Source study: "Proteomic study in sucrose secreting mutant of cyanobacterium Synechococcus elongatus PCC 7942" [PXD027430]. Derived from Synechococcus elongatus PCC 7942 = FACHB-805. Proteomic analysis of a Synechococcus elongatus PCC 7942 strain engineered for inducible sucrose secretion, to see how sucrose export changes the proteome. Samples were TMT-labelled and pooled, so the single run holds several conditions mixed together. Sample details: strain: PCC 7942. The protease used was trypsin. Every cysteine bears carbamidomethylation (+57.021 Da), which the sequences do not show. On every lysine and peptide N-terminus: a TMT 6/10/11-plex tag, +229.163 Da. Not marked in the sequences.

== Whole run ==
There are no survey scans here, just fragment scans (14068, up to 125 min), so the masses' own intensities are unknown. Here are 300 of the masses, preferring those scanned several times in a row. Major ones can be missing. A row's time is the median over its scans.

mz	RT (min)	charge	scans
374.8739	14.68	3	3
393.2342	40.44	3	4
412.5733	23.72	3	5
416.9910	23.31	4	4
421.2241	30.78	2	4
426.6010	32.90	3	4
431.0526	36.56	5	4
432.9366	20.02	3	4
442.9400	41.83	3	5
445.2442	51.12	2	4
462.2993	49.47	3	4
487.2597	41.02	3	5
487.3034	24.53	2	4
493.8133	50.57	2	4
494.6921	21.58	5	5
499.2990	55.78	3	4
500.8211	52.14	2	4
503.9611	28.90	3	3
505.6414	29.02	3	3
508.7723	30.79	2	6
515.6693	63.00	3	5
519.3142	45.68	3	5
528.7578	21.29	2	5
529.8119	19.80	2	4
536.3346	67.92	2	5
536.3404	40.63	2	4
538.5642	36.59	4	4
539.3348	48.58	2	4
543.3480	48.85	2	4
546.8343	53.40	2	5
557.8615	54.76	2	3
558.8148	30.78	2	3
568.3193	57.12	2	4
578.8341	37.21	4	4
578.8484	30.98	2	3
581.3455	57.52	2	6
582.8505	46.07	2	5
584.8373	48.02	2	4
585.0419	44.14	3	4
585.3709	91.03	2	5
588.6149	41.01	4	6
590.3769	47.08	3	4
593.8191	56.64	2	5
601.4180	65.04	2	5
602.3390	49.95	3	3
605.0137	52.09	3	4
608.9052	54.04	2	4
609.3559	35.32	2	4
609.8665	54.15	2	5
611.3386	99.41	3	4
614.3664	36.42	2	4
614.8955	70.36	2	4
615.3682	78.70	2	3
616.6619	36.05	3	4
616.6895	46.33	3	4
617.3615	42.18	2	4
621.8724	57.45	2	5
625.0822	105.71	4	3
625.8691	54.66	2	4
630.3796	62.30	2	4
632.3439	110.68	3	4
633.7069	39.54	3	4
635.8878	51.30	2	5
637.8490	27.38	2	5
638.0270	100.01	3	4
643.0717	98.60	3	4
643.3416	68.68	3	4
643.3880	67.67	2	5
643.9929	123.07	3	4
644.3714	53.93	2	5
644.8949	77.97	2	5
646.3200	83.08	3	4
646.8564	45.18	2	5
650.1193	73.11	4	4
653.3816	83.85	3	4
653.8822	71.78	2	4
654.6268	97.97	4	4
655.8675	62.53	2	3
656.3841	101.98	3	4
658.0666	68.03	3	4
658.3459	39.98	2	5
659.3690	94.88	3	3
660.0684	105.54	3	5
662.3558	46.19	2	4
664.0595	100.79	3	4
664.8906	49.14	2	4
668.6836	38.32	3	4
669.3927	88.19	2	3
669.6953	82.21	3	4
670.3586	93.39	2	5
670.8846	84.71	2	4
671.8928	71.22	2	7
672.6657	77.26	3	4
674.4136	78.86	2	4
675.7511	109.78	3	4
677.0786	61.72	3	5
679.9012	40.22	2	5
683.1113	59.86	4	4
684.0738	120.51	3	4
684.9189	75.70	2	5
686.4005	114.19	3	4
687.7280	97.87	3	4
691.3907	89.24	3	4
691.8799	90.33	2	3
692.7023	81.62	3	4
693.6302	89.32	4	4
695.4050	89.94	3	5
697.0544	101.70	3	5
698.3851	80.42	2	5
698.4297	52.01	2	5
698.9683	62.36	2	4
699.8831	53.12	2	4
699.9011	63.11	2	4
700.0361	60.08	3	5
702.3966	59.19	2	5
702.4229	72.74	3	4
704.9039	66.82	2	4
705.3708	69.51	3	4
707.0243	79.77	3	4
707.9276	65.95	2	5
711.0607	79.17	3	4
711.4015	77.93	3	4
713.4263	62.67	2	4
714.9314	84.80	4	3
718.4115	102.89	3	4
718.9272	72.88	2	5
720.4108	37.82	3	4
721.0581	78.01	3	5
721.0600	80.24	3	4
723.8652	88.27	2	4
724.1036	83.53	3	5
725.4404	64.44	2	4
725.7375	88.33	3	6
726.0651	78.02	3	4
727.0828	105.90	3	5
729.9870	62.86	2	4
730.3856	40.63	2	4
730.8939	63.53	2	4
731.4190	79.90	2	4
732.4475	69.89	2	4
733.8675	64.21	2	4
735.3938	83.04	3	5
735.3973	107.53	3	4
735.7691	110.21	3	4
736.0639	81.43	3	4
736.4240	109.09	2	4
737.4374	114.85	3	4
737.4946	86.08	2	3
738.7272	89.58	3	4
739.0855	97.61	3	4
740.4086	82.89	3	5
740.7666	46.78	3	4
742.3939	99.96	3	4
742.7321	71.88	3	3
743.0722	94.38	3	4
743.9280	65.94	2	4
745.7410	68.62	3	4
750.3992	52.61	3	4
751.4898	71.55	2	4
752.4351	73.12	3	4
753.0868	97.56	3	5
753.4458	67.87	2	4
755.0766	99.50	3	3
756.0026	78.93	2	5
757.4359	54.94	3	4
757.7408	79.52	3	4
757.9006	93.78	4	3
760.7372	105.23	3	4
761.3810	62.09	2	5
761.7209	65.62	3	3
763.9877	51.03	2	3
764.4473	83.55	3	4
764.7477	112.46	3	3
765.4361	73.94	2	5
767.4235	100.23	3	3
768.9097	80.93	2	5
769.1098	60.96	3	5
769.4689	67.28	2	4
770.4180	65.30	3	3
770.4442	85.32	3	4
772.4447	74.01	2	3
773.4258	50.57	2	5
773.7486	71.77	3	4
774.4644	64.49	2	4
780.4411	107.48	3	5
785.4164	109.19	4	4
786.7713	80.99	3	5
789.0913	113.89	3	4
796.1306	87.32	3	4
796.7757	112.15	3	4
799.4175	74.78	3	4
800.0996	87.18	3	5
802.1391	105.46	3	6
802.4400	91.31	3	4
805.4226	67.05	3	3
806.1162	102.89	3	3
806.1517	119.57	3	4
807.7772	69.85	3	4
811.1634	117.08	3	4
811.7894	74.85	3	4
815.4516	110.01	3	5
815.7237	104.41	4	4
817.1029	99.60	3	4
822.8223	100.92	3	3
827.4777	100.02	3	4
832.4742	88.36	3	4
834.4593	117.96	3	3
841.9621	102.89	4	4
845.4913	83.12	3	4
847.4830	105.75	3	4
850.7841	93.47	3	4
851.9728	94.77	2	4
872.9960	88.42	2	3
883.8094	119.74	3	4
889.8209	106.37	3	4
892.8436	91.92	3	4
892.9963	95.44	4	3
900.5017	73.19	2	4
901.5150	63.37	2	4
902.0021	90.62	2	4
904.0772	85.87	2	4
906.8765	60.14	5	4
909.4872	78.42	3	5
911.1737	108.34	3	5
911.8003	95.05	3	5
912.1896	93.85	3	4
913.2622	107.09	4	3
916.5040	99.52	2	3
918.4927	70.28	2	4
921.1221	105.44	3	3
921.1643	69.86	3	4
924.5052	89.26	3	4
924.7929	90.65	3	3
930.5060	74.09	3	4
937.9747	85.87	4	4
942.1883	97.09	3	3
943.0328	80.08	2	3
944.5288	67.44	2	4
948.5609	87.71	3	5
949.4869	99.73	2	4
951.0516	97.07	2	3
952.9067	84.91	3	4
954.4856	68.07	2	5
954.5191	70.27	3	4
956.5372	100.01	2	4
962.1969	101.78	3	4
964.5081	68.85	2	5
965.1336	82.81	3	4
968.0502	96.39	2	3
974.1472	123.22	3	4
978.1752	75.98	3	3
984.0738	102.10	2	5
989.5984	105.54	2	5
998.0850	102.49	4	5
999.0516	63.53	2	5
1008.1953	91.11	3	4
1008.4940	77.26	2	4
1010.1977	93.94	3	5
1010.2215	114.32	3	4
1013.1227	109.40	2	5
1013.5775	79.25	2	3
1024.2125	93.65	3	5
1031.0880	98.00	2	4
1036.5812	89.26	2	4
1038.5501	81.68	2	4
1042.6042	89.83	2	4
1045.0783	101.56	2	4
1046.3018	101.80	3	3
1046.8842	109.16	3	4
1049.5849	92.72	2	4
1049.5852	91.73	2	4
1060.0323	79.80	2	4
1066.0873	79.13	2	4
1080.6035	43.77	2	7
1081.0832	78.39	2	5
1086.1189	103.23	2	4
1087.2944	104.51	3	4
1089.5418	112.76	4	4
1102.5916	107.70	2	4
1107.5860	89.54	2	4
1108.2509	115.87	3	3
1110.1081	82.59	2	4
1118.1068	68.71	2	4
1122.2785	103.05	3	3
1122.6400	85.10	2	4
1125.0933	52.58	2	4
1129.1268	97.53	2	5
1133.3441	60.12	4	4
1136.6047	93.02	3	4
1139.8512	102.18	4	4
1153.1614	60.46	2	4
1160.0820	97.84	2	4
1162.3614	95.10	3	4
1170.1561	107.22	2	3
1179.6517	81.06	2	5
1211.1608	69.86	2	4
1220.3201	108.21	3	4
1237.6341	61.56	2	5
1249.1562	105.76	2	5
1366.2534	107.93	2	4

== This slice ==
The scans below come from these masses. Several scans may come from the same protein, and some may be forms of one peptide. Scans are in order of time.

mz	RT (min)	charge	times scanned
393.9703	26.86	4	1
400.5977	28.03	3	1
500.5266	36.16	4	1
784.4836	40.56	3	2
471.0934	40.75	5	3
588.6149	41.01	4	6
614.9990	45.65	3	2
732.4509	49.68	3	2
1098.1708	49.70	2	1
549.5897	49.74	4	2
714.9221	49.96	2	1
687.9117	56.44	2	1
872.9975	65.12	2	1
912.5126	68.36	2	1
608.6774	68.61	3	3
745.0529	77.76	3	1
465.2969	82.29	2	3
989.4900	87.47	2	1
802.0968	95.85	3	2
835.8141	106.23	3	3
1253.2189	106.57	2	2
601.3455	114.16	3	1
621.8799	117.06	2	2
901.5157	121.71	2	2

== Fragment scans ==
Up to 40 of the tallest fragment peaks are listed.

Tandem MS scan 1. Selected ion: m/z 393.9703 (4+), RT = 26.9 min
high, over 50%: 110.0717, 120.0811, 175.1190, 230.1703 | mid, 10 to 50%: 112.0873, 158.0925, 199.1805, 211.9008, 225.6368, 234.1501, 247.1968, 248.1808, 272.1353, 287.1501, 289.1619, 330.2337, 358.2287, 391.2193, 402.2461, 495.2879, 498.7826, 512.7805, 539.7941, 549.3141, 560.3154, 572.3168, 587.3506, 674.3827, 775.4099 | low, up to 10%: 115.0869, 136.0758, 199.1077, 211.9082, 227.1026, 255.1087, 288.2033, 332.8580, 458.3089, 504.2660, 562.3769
Fragment ions: 175.1190: y1, 289.1619: y2, 402.2461: y3, 549.3141: y4, 775.4099: y6, 539.7941: y8²⁺, 358.2287: b1, 495.2879: b2, 512.7805: b6²⁺, 158.0925: y1-NH3, 272.1353: y2-NH3, 504.2660: b6-NH3²⁺, 330.2337: a1, 199.1077: internal-PE-CO, 227.1026: internal-PE, 110.0717: imm(H), 112.0873: imm(R-NH3), 120.0811: imm(F), 230.1703: tag ion
Best candidate: QHFRPEFLNR
Est. probability: 0.99
Alternatives: nothing close
Protein: Chaperone protein ClpB 2 (clpB2, O34209)

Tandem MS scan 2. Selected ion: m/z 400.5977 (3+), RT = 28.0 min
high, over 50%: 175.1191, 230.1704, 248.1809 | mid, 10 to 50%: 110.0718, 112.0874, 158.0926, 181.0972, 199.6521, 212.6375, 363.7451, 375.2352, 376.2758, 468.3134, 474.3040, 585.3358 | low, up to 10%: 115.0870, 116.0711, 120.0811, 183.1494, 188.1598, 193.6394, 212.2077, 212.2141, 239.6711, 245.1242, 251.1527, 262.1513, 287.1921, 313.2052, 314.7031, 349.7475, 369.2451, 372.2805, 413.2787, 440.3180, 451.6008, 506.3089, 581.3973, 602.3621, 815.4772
Fragment ions: 175.1191: y1, 262.1513: y2, 375.2352: y3, 474.3040: y4, 602.3621: y5, 193.6394: b1²⁺, 363.7451: b4²⁺, 413.2787: b5²⁺, 158.0926: y1-NH3, 245.1242: y2-NH3, 585.3358: y5-NH3, 468.3134: b2-NH3, 581.3973: b3-NH3, 112.0874: imm(R-NH3), 230.1704: tag ion
Best candidate: RVIQVLSR
Est. probability: 0.99
Alternatives: nothing close
Protein: Chaperone protein ClpB 2 (clpB2, O34209)

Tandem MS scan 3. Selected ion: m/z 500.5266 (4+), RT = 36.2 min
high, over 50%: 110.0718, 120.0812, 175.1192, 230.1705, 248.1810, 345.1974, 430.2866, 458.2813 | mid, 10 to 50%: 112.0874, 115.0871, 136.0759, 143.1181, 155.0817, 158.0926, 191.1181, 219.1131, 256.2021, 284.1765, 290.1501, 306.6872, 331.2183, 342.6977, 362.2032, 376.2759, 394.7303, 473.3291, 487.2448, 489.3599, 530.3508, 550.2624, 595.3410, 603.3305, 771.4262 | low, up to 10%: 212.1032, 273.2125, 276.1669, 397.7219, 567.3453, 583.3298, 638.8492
Fragment ions: 175.1192: y1, 331.2183: y2, 430.2866: y3, 394.7303: y6²⁺, 603.3305: y10²⁺, 638.8492: y11²⁺, 345.1974: b1, 458.2813: b2, 595.3410: b3, 362.2032: b4²⁺, 397.7219: b5²⁺, 158.0926: y1-NH3, 771.4262: y6-NH3, 567.3453: a3, 191.1181: internal-AF-CO, 212.1032: internal-PN, 219.1131: internal-AF, 290.1501: internal-AAF, 110.0718: imm(H), 112.0874: imm(R-NH3), 120.0812: imm(F), 230.1705: tag ion
Best candidate: DIHQAAFAQPNFVRR
Est. probability: 0.99
Alternatives: nothing close
Protein: Polyamine aminopropyltransferase (speE, Q31QK9)

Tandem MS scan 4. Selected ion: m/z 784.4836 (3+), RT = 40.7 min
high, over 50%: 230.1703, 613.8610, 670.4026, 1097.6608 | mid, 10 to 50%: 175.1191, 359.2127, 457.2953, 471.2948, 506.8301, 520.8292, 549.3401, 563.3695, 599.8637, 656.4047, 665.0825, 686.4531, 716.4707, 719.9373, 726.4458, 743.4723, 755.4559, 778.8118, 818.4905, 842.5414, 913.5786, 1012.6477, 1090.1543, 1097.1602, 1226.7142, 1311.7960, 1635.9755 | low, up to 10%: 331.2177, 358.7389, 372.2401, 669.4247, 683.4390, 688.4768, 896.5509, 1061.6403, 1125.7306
Fragment ions: 175.1191: y1, 686.4531: y4, 743.4723: y5, 372.2401: y5²⁺, 842.5414: y6, 913.5786: y7, 457.2953: y7²⁺, 1012.6477: y8, 506.8301: y8²⁺, 1125.7306: y9, 563.3695: y9²⁺, 1311.7960: y11, 656.4047: y11²⁺, 1635.9755: y14, 818.4905: y14²⁺, 665.0825: y15³⁺, 359.2127: b1, 716.4707: b2, 358.7389: b2²⁺, 471.2948: b4²⁺, 520.8292: b5²⁺, 549.3401: b6²⁺, 1226.7142: b7, 613.8610: b7²⁺, 670.4026: b8²⁺, 719.9373: b9²⁺, 755.4559: b10²⁺, 669.4247: y4-NH3, 726.4458: y5-NH3, 896.5509: y7-NH3, 331.2177: a1, 688.4768: a2, 778.8118: precursor-NH3³⁺, 230.1703: tag ion
Best candidate: EKPQVGEIVAVGPGKR
Est. probability: 0.99
Alternatives: nothing close
Protein: Co-chaperonin GroES (groES, P22880)

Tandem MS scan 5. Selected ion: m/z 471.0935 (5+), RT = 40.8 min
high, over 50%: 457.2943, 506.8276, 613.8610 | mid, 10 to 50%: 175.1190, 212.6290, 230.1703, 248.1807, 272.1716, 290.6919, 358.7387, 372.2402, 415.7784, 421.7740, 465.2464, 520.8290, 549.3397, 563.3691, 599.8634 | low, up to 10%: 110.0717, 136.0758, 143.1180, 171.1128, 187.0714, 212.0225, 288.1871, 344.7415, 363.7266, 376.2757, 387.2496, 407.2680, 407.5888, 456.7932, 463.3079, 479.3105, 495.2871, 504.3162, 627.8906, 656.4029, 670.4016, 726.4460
Same neutral mass as scan 4, in a different charge state and at about the same time. Shared peaks include that scan's b7²⁺, b8²⁺, y1, y5²⁺, y7²⁺, y8²⁺, y9²⁺ and y11²⁺.
Fragment ions: 175.1190: y1, 372.2402: y5²⁺, 421.7740: y6²⁺, 457.2943: y7²⁺, 506.8276: y8²⁺, 563.3691: y9²⁺, 627.8906: y10²⁺, 656.4029: y11²⁺, 358.7387: b2²⁺, 407.2680: b3²⁺, 520.8290: b5²⁺, 549.3397: b6²⁺, 613.8610: b7²⁺, 670.4016: b8²⁺, 726.4460: b15³⁺, 363.7266: y5-NH3²⁺, 143.1180: internal-VA-CO, 171.1128: internal-VA, 187.0714: internal-GE, 230.1703: tag ion
Best candidate: EKPQVGEIVAVGPGKR
Est. probability: 0.99
Alternatives: nothing close
Protein: Co-chaperonin GroES (groES, P22880)

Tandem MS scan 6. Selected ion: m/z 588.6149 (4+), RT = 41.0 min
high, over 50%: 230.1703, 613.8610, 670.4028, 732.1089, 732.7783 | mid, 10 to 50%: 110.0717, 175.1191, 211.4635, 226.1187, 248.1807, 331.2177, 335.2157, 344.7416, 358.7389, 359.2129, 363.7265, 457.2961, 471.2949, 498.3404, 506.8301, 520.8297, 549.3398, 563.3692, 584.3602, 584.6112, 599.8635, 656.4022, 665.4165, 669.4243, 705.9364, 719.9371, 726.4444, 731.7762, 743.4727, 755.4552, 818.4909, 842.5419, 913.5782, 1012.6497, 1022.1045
Same neutral mass as scan 5, in a different charge state and at about the same time. Shared peaks include that scan's b7²⁺, b8²⁺, b15³⁺, y1, y7²⁺, y8²⁺, y9²⁺ and y11²⁺.
Fragment ions: 175.1191: y1, 743.4727: y5, 842.5419: y6, 913.5782: y7, 457.2961: y7²⁺, 1012.6497: y8, 506.8301: y8²⁺, 563.3692: y9²⁺, 656.4022: y11²⁺, 705.9364: y12²⁺, 818.4909: y14²⁺, 359.2129: b1, 358.7389: b2²⁺, 471.2949: b4²⁺, 520.8297: b5²⁺, 549.3398: b6²⁺, 613.8610: b7²⁺, 670.4028: b8²⁺, 719.9371: b9²⁺, 755.4552: b10²⁺, 726.4444: b15³⁺, 669.4243: y4-NH3, 335.2157: y4-NH3²⁺, 363.7265: y5-NH3²⁺, 331.2177: a1, 584.3602: precursor-NH3⁴⁺, 226.1187: internal-PQ, 230.1703: tag ion, 584.6112: precursor-NH3⁴⁺+i
Best candidate: EKPQVGEIVAVGPGKR
Est. probability: 0.99
Alternatives: nothing close
Protein: Co-chaperonin GroES (groES, P22880)

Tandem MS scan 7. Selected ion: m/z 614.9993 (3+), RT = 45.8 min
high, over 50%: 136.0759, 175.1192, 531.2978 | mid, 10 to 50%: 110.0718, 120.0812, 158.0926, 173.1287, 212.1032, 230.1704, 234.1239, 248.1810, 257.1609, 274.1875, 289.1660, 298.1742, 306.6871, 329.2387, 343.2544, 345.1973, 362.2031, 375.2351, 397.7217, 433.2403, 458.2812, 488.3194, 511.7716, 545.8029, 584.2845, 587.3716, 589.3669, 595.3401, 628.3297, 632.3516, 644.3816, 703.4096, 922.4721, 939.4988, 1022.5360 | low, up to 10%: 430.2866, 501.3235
Relative to scan 3, this peptide measures about 156.10 Da lighter. Recurring here: scan 3's b1, b2, b3, b4²⁺, b5²⁺ and y1. Shifted by that mass: scan 3's y3 to 274.1875 (y2 here).
Fragment ions: 175.1192: y1, 274.1875: y2, 632.3516: y5, 345.1973: b1, 458.2812: b2, 595.3401: b3, 298.1742: b3²⁺, 362.2031: b4²⁺, 397.7217: b5²⁺, 433.2403: b6²⁺, 158.0926: y1-NH3, 257.1609: y2-NH3, 289.1660: b3-H2O²⁺, 430.2866: a2, 110.0718: imm(H), 120.0812: imm(F), 230.1704: tag ion
Best candidate: DIHQAAFAQPNFVR
Est. probability: 0.99
Alternatives: nothing close
Protein: Polyamine aminopropyltransferase (speE, Q31QK9)

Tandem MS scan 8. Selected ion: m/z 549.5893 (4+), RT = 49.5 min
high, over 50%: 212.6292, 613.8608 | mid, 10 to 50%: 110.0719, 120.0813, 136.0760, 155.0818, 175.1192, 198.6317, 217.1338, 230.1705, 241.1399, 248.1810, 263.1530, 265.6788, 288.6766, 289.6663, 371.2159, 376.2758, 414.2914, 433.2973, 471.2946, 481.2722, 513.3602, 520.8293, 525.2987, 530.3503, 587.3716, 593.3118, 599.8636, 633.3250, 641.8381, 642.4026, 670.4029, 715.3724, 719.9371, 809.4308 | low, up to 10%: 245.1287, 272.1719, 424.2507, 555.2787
Compared with scan 4, the neutral mass is about 156.10 Da lighter. Shared peaks include scan 4's b4²⁺, b5²⁺, b7²⁺, b8²⁺ and b9²⁺. Moved by the same mass: scan 4's y4 to 530.3503 (y3 here), y5 to 587.3716 (y4 here).
Fragment ions: 376.2758: y1, 433.2973: y2, 530.3503: y3, 265.6788: y3²⁺, 587.3716: y4, 471.2946: b4²⁺, 520.8293: b5²⁺, 613.8608: b7²⁺, 670.4029: b8²⁺, 719.9371: b9²⁺, 230.1705: tag ion
Best candidate: EKPQVGEIVAVGPGK
Est. probability: 0.99
Alternatives: nothing close
Protein: Co-chaperonin GroES (groES, P22880)

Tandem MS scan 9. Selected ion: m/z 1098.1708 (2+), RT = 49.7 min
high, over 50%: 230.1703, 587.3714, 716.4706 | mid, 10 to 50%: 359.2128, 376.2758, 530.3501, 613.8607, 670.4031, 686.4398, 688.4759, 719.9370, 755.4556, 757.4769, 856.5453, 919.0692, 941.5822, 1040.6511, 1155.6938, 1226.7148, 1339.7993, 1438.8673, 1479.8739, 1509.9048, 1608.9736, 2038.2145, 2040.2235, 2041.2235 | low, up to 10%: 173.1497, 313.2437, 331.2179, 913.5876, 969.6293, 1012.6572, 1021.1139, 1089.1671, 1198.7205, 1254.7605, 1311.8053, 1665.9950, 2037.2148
The same neutral mass as scan 8, at another charge and at about the same time. The peaks in common include scan 8's b7²⁺, b8²⁺, b9²⁺, y1, y3 and y4.
Fragment ions: 376.2758: y1, 530.3501: y3, 587.3714: y4, 686.4398: y5, 757.4769: y6, 856.5453: y7, 969.6293: y8, 1155.6938: y10, 1254.7605: y11, 1479.8739: y13, 919.0692: y14²⁺, 359.2128: b1, 716.4706: b2, 941.5822: b4, 1040.6511: b5, 1226.7148: b7, 613.8607: b7²⁺, 1339.7993: b8, 670.4031: b8²⁺, 1438.8673: b9, 719.9370: b9²⁺, 1509.9048: b10, 755.4556: b10²⁺, 1608.9736: b11, 1665.9950: b12, 331.2179: a1, 688.4759: a2, 913.5876: a4, 1012.6572: a5, 1198.7205: a7, 1311.8053: a8, 1089.1671: precursor-H2O²⁺, 230.1703: tag ion
Best candidate: EKPQVGEIVAVGPGK
Est. probability: 0.99
Alternatives: nothing close
Protein: Co-chaperonin GroES (groES, P22880)

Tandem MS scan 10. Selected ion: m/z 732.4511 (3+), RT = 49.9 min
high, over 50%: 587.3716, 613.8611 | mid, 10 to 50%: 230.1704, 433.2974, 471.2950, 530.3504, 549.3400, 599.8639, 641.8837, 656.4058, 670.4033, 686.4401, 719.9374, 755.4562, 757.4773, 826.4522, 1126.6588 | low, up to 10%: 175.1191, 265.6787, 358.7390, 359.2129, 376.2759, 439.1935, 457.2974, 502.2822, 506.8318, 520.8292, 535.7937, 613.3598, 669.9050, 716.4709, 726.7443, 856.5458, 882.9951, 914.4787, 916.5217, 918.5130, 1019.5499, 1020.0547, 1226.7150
The same neutral mass as scan 8, at another charge and at about the same time. Recurring here: scan 8's b7²⁺, b8²⁺, b9²⁺, y1, y2, y3, y3²⁺ and y4.
Fragment ions: 376.2759: y1, 433.2974: y2, 530.3504: y3, 265.6787: y3²⁺, 587.3716: y4, 686.4401: y5, 757.4773: y6, 856.5458: y7, 359.2129: b1, 716.4709: b2, 358.7390: b2²⁺, 471.2950: b4²⁺, 520.8292: b5²⁺, 549.3400: b6²⁺, 1226.7150: b7, 613.8611: b7²⁺, 670.4033: b8²⁺, 719.9374: b9²⁺, 755.4562: b10²⁺, 230.1704: tag ion
Best candidate: EKPQVGEIVAVGPGK
Est. probability: 0.99
Alternatives: nothing close
Protein: Co-chaperonin GroES (groES, P22880)
Likely interfering peptide: GTGGLPSDRPIGISNLAVSR (3+, m/z 732.75): 175.1191: y1, 502.2822: b4, 914.4787: b8, 916.5217: y9, 1126.6588: y11

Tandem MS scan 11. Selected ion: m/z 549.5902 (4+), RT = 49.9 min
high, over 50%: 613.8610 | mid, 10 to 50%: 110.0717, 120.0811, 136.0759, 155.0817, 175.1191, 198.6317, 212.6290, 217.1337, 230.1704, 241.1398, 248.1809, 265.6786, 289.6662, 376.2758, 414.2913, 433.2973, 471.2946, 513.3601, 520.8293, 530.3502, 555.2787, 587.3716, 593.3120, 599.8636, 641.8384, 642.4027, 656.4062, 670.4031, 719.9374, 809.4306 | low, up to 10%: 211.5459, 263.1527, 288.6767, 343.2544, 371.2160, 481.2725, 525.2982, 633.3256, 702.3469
The same neutral mass as scan 10, in a different charge state and at about the same time. The peaks in common include scan 10's b7²⁺, b8²⁺, b9²⁺, y1, y2, y3, y3²⁺ and y4.
Fragment ions: 376.2758: y1, 433.2973: y2, 530.3502: y3, 265.6786: y3²⁺, 587.3716: y4, 471.2946: b4²⁺, 520.8293: b5²⁺, 613.8610: b7²⁺, 670.4031: b8²⁺, 719.9374: b9²⁺, 230.1704: tag ion
Best candidate: EKPQVGEIVAVGPGK
Est. probability: 0.99
Alternatives: nothing close
Protein: Co-chaperonin GroES (groES, P22880)
Likely interfering peptide: LAVEAGSSFGWHR (3+, m/z 549.29): 175.1191: y1, 414.2913: b2, 513.3601: b3, 555.2787: y4, 642.4027: b4, 702.3469: y5

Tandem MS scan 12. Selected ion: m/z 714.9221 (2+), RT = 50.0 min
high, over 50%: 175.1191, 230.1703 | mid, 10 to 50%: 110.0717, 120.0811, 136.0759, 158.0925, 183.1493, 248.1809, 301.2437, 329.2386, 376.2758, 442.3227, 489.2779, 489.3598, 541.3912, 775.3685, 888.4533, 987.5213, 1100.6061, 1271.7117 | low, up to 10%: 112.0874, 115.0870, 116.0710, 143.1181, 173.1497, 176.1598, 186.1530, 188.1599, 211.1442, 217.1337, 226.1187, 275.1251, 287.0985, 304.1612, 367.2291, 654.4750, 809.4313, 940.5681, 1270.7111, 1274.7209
Fragment ions: 175.1191: y1, 489.2779: y5, 775.3685: y9, 888.4533: y10, 987.5213: y11, 1100.6061: y12, 329.2386: b1, 442.3227: b2, 541.3912: b3, 654.4750: b4, 940.5681: b8, 158.0925: y1-NH3, 301.2437: a1, 287.0985: internal-GGGD, 112.0874: imm(R-NH3), 230.1703: tag ion
Best candidate: VLVIGGGDGGTVR
Est. probability: 0.99
Alternatives: nothing close
Protein: Polyamine aminopropyltransferase (speE, Q31QK9)

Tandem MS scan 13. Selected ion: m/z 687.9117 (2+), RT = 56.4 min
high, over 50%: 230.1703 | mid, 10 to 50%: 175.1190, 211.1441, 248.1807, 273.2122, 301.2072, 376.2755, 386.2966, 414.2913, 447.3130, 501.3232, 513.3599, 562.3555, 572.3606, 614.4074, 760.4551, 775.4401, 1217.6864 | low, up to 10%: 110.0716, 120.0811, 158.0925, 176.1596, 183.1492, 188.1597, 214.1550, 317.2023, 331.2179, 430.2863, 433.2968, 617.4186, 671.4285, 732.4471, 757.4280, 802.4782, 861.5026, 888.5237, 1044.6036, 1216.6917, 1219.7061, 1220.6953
Fragment ions: 175.1190: y1, 802.4782: y7, 1044.6036: y9, 331.2179: b1, 775.4401: b5, 888.5237: b6, 158.0925: y1-NH3, 757.4280: b5-H2O, 230.1703: tag ion
Best candidate: TLETTIQALR
Est. probability: 0.90
Alternatives: nothing close
Protein: Chaperone protein ClpB 2 (clpB2, O34209)
Likely interfering peptide: AIVTPTWK (2+, m/z 687.43): 376.2755: y1, 414.2913: b2, 513.3599: b3, 562.3555: y2, 614.4074: b4, 760.4551: y4, 861.5026: y5

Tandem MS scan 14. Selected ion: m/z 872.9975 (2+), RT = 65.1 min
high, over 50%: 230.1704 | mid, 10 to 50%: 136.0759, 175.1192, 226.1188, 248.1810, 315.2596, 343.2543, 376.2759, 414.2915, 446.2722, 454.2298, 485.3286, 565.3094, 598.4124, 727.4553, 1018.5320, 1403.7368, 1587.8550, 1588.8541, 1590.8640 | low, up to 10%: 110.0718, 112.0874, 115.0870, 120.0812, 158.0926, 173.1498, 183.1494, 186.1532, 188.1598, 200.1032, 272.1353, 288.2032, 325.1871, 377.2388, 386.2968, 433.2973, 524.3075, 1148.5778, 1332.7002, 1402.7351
Fragment ions: 175.1192: y1, 565.3094: y4, 1018.5320: y8, 1402.7351: y12, 343.2543: b1, 414.2915: b2, 485.3286: b3, 598.4124: b4, 727.4553: b5, 158.0926: y1-NH3, 272.1353: y2-NH3, 315.2596: a1, 386.2968: a2, 226.1188: internal-PQ, 325.1871: internal-PQV, 454.2298: internal-EPQV, 112.0874: imm(R-NH3), 136.0759: imm(Y), 230.1704: tag ion, 1403.7368: y12+i
Best candidate: LAAIEPQVEIYNR
Est. probability: 0.99
Alternatives: nothing close
Protein: Polyamine aminopropyltransferase (speE, Q31QK9)

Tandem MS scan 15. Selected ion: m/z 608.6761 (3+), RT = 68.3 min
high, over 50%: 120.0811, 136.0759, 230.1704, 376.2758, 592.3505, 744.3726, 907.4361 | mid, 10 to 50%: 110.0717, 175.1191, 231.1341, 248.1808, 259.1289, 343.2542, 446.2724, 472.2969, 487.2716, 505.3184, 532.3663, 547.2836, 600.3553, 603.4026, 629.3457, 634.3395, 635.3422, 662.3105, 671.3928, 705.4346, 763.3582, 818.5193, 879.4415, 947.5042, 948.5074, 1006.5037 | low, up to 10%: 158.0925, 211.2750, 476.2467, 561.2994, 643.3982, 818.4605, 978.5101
Fragment ions: 376.2758: y1, 505.3184: y2, 592.3505: y3, 705.4346: y4, 818.5193: y5, 343.2542: b1, 629.3457: b4, 744.3726: b5, 907.4361: b6, 1006.5037: b7, 879.4415: a6, 978.5101: a7, 136.0759: imm(Y), 230.1704: tag ion
Best candidate: LGNDDYVLLSEK
Est. probability: 0.99
Alternatives: nothing close
Protein: Co-chaperonin GroES (groES, P22880)

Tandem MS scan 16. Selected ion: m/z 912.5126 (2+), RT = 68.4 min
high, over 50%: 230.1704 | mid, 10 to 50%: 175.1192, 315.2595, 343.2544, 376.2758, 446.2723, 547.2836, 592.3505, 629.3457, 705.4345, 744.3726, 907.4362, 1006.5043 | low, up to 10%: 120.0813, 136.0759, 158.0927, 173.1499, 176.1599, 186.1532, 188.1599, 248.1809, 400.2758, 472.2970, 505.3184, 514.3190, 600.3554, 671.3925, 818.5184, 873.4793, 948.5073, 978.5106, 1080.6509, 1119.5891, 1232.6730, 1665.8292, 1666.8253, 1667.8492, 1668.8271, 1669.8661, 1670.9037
The same neutral mass as scan 15, at another charge and at about the same time. Recurring here: that scan's b5, b6, b7, y1, y2, y3, y4 and y5.
Fragment ions: 376.2758: y1, 505.3184: y2, 592.3505: y3, 705.4345: y4, 818.5184: y5, 1080.6509: y7, 343.2544: b1, 400.2758: b2, 514.3190: b3, 629.3457: b4, 744.3726: b5, 907.4362: b6, 1006.5043: b7, 1119.5891: b8, 1232.6730: b9, 315.2595: a1, 978.5106: a7, 136.0759: imm(Y), 230.1704: tag ion
Best candidate: LGNDDYVLLSEK
Est. probability: 0.99
Alternatives: nothing close
Protein: Co-chaperonin GroES (groES, P22880)

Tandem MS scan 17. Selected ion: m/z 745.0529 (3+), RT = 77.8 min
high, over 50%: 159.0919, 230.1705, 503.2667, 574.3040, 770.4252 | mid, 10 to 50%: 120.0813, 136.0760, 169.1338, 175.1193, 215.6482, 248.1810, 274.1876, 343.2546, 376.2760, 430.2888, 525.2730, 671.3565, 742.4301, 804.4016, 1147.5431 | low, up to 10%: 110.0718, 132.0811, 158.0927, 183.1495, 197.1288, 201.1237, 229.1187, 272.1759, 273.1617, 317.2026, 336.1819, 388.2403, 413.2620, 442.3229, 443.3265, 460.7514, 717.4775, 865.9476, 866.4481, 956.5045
Fragment ions: 175.1193: y1, 274.1876: y2, 430.2888: y3, 215.6482: y3²⁺, 273.1617: y4²⁺, 460.7514: y7²⁺, 525.2730: y8²⁺, 865.9476: y14²⁺, 317.2026: b1, 388.2403: b2, 503.2667: b3, 574.3040: b4, 671.3565: b5, 770.4252: b6, 956.5045: b7, 158.0927: y1-NH3, 413.2620: y3-NH3, 804.4016: y6-NH3, 1147.5431: y9-NH3, 742.4301: a6, 169.1338: internal-PV-CO, 197.1288: internal-PV, 201.1237: internal-ID-CO, 229.1187: internal-ID, 120.0813: imm(F), 159.0919: imm(W), 230.1705: tag ion, 866.4481: y14²⁺+i
Best candidate: SADAPVWIDEVFEDRVR
Est. probability: 0.99
Alternatives: nothing close
Protein: Polyamine aminopropyltransferase (speE, Q31QK9)

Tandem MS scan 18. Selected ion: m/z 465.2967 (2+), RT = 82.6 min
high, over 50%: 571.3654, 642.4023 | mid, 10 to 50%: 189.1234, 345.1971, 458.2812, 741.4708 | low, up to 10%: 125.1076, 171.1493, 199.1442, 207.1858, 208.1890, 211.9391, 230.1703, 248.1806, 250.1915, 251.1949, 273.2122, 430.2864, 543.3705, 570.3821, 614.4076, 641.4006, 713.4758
Fragment ions: 189.1234: y2, 345.1971: b1, 458.2812: b2, 571.3654: b3, 642.4023: b4, 741.4708: b5, 430.2864: a2, 543.3705: a3, 614.4076: a4, 713.4758: a5, 171.1493: internal-VV-CO, 199.1442: internal-VV, 230.1703: tag ion
Best candidate: DILAVVA
Est. probability: 0.99
Alternatives: nothing close
Protein: Co-chaperonin GroES (groES, P22880)

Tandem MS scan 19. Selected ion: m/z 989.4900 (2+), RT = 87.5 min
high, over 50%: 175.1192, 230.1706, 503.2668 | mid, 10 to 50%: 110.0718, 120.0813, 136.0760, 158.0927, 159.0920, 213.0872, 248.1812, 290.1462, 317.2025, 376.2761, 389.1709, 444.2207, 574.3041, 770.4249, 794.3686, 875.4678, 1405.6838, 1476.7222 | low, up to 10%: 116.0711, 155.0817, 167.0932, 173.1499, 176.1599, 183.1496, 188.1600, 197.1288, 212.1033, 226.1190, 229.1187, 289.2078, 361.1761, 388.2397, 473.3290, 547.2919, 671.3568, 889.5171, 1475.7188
Relative to scan 17, this peptide measures about 255.17 Da lighter. The peaks in common include scan 17's b1, b2, b3, b4, b5, b6 and y1.
Fragment ions: 175.1192: y1, 290.1462: y2, 794.3686: y6, 1475.7188: y12, 317.2025: b1, 388.2397: b2, 503.2668: b3, 574.3041: b4, 671.3568: b5, 770.4249: b6, 158.0927: y1-NH3, 289.2078: a1, 197.1288: internal-PV, 229.1187: internal-ID, 120.0813: imm(F), 159.0920: imm(W), 230.1706: tag ion, 1476.7222: y12+i
Best candidate: SADAPVWIDEVFEDR
Est. probability: 0.99
Alternatives: nothing close
Protein: Polyamine aminopropyltransferase (speE, Q31QK9)

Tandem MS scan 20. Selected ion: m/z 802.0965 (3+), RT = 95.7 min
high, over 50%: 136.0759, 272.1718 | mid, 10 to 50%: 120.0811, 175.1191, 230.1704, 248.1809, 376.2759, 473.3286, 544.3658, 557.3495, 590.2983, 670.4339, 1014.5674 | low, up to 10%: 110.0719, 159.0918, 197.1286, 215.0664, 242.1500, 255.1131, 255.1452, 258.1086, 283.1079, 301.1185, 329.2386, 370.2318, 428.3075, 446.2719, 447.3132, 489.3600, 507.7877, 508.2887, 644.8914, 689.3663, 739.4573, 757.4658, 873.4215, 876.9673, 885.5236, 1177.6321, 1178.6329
Fragment ions: 175.1191: y1, 272.1718: y2, 873.4215: y8, 329.2386: b1, 428.3075: b2, 557.3495: b3, 670.4339: b4, 757.4658: b5, 885.5236: b6, 1014.5674: b7, 1177.6321: b8, 255.1452: y2-NH3, 739.4573: b5-H2O, 242.1500: internal-LGA, 258.1086: internal-QE, 136.0759: imm(Y), 159.0918: imm(W), 230.1704: tag ion, 1178.6329: b8+i
Best candidate: VVELSQEYLGAIGTAWADPR
Est. probability: 0.99
Alternatives: nothing close
Protein: Polyamine aminopropyltransferase (speE, Q31QK9)

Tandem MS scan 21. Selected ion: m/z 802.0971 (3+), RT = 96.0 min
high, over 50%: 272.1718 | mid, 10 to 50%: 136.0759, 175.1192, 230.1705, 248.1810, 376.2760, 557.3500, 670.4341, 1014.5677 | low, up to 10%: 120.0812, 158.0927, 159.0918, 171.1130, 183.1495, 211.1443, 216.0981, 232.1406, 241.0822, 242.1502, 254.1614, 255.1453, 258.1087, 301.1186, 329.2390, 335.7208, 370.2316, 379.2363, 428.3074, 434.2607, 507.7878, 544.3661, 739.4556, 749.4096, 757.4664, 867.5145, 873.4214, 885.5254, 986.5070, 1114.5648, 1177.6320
The same precursor as scan 20 and at about the same time. The peaks in common include that scan's b4, b5, b6, b7, b8, y1, y2 and y8.
Fragment ions: 175.1192: y1, 272.1718: y2, 873.4214: y8, 986.5070: y9, 1114.5648: y11, 329.2390: b1, 428.3074: b2, 557.3500: b3, 670.4341: b4, 757.4664: b5, 885.5254: b6, 1014.5677: b7, 1177.6320: b8, 158.0927: y1-NH3, 254.1614: y2-H2O, 255.1453: y2-NH3, 739.4556: b5-H2O, 867.5145: b6-H2O, 171.1130: internal-LG, 216.0981: internal-SQ, 242.1502: internal-LGA, 258.1087: internal-QE, 136.0759: imm(Y), 159.0918: imm(W), 230.1705: tag ion
Best candidate: VVELSQEYLGAIGTAWADPR
Est. probability: 0.99
Alternatives: nothing close
Protein: Polyamine aminopropyltransferase (speE, Q31QK9)

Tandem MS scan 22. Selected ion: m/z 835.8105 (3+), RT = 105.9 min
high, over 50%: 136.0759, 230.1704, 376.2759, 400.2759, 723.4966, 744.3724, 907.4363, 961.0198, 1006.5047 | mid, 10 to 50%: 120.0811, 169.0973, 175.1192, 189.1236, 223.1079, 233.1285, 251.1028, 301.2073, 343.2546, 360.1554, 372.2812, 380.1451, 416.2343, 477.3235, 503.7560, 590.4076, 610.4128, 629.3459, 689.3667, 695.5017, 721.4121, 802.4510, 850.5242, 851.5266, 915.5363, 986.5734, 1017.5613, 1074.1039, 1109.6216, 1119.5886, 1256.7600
Compared with scan 16, this peptide measures about 681.40 Da heavier. The peaks in common include scan 16's b1, b2, b4, b5, b6, b7 and b8.
Fragment ions: 189.1236: y2, 343.2546: b1, 400.2759: b2, 629.3459: b4, 744.3724: b5, 907.4363: b6, 1006.5047: b7, 1119.5886: b8, 961.0198: b13²⁺, 1017.5613: b14²⁺, 1074.1039: b15²⁺, 1109.6216: b16²⁺, 372.2812: a2, 689.3667: internal-SEKD, 136.0759: imm(Y), 230.1704: tag ion
Best candidate: LGNDDYVLLSEKDILAVVA
Est. probability: 0.99
Alternatives: nothing close
Protein: Co-chaperonin GroES (groES, P22880)

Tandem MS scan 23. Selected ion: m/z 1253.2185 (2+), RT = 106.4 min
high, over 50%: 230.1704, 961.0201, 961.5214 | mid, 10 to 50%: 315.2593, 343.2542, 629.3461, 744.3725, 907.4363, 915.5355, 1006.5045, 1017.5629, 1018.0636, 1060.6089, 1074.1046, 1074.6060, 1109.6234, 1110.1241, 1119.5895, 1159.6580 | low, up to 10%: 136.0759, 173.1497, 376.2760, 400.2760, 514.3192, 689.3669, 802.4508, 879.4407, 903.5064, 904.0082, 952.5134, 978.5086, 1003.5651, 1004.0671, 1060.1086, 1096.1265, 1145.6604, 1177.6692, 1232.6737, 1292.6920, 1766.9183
Same neutral mass as scan 22, at another charge and at about the same time. Recurring here: that scan's b5, b6, b7, b8, b13²⁺, b14²⁺, b15²⁺ and b16²⁺.
Fragment ions: 343.2542: b1, 400.2760: b2, 514.3192: b3, 629.3461: b4, 744.3725: b5, 907.4363: b6, 1006.5045: b7, 1119.5895: b8, 1232.6737: b9, 903.5064: b12²⁺, 961.0201: b13²⁺, 1017.5629: b14²⁺, 1074.1046: b15²⁺, 1109.6234: b16²⁺, 952.5134: b13-NH3²⁺, 315.2593: a1, 879.4407: a6, 978.5086: a7, 689.3669: internal-SEKD, 136.0759: imm(Y), 230.1704: tag ion, 904.0082: b12²⁺+i, 961.5214: b13²⁺+i, 1018.0636: b14²⁺+i, 1074.6060: b15²⁺+i, 1110.1241: b16²⁺+i
Best candidate: LGNDDYVLLSEKDILAVVA
Est. probability: 0.99
Alternatives: nothing close
Protein: Co-chaperonin GroES (groES, P22880)

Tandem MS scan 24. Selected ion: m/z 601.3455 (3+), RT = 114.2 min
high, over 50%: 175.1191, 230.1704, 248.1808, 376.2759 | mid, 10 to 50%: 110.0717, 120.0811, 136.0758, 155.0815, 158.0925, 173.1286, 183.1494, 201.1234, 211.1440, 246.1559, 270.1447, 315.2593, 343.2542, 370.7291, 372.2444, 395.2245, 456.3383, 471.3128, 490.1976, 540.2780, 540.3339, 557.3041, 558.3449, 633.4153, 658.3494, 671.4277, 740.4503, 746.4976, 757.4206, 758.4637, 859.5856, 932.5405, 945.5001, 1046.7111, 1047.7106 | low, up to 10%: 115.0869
Fragment ions: 175.1191: y1, 557.3041: y5, 658.3494: y6, 757.4206: y7, 945.5001: y9, 372.2444: b2, 471.3128: b3, 558.3449: b4, 671.4277: b5, 758.4637: b6, 158.0925: y1-NH3, 540.2780: y5-NH3, 540.3339: b4-H2O, 740.4503: b6-H2O, 230.1704: tag ion
Best candidate: AAVSLSVSTVTPLGDR
Est. probability: 0.99
Alternatives: nothing close
Protein: Co-chaperonin GroES (groES, P22880)

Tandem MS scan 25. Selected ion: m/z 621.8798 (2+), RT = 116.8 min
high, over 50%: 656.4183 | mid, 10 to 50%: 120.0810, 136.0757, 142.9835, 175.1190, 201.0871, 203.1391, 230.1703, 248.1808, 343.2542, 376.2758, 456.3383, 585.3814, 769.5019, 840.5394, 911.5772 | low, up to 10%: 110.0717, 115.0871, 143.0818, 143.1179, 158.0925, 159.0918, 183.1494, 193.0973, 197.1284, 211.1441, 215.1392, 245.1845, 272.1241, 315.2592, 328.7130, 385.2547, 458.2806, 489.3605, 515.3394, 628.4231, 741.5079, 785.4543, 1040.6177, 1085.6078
Fragment ions: 203.1391: y2, 343.2542: b1, 456.3383: b2, 585.3814: b3, 656.4183: b4, 769.5019: b5, 840.5394: b6, 911.5772: b7, 1040.6177: b8, 315.2592: a1, 628.4231: a4, 741.5079: a5, 115.0871: internal-AA-CO, 143.0818: internal-AA, 201.0871: internal-EA, 272.1241: internal-AAE, 230.1703: tag ion
Best candidate: LLEAIAAELA
Est. probability: 0.99
Alternatives: nothing close
Protein: threonine-phosphate decarboxylase (Synpcc7942_1109, Q31P80)

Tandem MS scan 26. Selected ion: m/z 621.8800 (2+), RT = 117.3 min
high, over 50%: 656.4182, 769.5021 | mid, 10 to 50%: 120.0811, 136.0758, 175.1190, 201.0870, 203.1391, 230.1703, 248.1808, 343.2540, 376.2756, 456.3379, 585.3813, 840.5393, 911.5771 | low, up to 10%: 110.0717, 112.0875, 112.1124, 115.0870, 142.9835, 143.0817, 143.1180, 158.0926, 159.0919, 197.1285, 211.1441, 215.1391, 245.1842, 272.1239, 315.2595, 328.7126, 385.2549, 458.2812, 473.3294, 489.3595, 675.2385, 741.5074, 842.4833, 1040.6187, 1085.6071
Same precursor as scan 25 and at about the same time. The peaks in common include that scan's b2, b3, b4, b5, b6, b7, b8 and y2.
Fragment ions: 203.1391: y2, 343.2540: b1, 456.3379: b2, 585.3813: b3, 656.4182: b4, 769.5021: b5, 840.5393: b6, 911.5771: b7, 1040.6187: b8, 315.2595: a1, 741.5074: a5, 115.0870: internal-AA-CO, 143.0817: internal-AA, 201.0870: internal-EA, 272.1239: internal-AAE, 230.1703: tag ion
Best candidate: LLEAIAAELA
Est. probability: 0.99
Alternatives: nothing close
Protein: threonine-phosphate decarboxylase (Synpcc7942_1109, Q31P80)

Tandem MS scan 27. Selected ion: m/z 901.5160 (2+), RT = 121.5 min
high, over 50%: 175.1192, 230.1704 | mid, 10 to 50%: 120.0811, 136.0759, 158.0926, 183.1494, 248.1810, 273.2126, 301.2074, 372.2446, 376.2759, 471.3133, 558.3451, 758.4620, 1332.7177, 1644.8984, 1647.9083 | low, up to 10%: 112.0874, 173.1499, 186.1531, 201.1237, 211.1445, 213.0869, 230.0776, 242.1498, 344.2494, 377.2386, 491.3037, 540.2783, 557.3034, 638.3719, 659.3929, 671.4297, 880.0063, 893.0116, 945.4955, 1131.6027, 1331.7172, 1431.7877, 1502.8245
Same neutral mass as scan 24, in a different charge state, but 7 min later. Recurring here: scan 24's b2, b3, b4, b5, b6, y1, y5 and y9.
Fragment ions: 175.1192: y1, 557.3034: y5, 945.4955: y9, 1131.6027: y11, 1331.7172: y13, 301.2074: b1, 372.2446: b2, 471.3133: b3, 558.3451: b4, 671.4297: b5, 758.4620: b6, 158.0926: y1-NH3, 540.2783: y5-NH3, 273.2126: a1, 344.2494: a2, 183.1494: internal-PL-CO, 201.1237: internal-SL, 211.1445: internal-PL, 112.0874: imm(R-NH3), 230.1704: tag ion, 1332.7177: y13+i
Best candidate: AAVSLSVSTVTPLGDR
Est. probability: 0.99
Alternatives: nothing close
Protein: Co-chaperonin GroES (groES, P22880)

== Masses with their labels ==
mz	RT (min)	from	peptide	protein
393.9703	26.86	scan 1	QHFRPEFLNR	clpB2
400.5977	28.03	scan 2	RVIQVLSR	clpB2
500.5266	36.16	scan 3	DIHQAAFAQPNFVRR	speE
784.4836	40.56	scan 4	EKPQVGEIVAVGPGKR	groES
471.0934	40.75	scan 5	EKPQVGEIVAVGPGKR	groES
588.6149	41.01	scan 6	EKPQVGEIVAVGPGKR	groES
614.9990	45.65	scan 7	DIHQAAFAQPNFVR	speE
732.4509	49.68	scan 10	EKPQVGEIVAVGPGK	groES
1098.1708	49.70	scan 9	EKPQVGEIVAVGPGK	groES
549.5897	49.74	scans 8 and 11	EKPQVGEIVAVGPGK	groES
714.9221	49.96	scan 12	VLVIGGGDGGTVR	speE
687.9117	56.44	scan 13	TLETTIQALR	clpB2
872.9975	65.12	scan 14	LAAIEPQVEIYNR	speE
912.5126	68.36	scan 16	LGNDDYVLLSEK	groES
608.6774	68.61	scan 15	LGNDDYVLLSEK	groES
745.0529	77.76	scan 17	SADAPVWIDEVFEDRVR	speE
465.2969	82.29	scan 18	DILAVVA	groES
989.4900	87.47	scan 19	SADAPVWIDEVFEDR	speE
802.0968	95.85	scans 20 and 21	VVELSQEYLGAIGTAWADPR	speE
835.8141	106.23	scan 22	LGNDDYVLLSEKDILAVVA	groES
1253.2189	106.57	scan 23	LGNDDYVLLSEKDILAVVA	groES
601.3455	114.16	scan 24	AAVSLSVSTVTPLGDR	groES
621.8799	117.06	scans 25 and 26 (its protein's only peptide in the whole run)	LLEAIAAELA	threonine-phosphate decarboxylase (Q31P80) (rests on one peptide)
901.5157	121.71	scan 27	AAVSLSVSTVTPLGDR	groES

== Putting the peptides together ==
- Scans 1, 2 and 13: 3 peptides of Chaperone protein ClpB 2 (clpB2, O34209). These scans cover residues 137-146, 193-200 and 760-769 of its 895 residues.
- Scans 3, 7, 12, 14, 17, 19, 20 and 21: 7 peptides of Polyamine aminopropyltransferase (speE, Q31QK9). These scans cover residues 2-18, 82-94, 114-133 and 252-279 of its 286 residues.
- Scans 4, 5, 6, 8, 9, 10, 11, 15, 16, 18, 22, 23, 24 and 27: 6 peptides of Co-chaperonin GroES (groES, P22880). These scans cover residues 2-17, 41-56 and 85-103 of its 103 residues.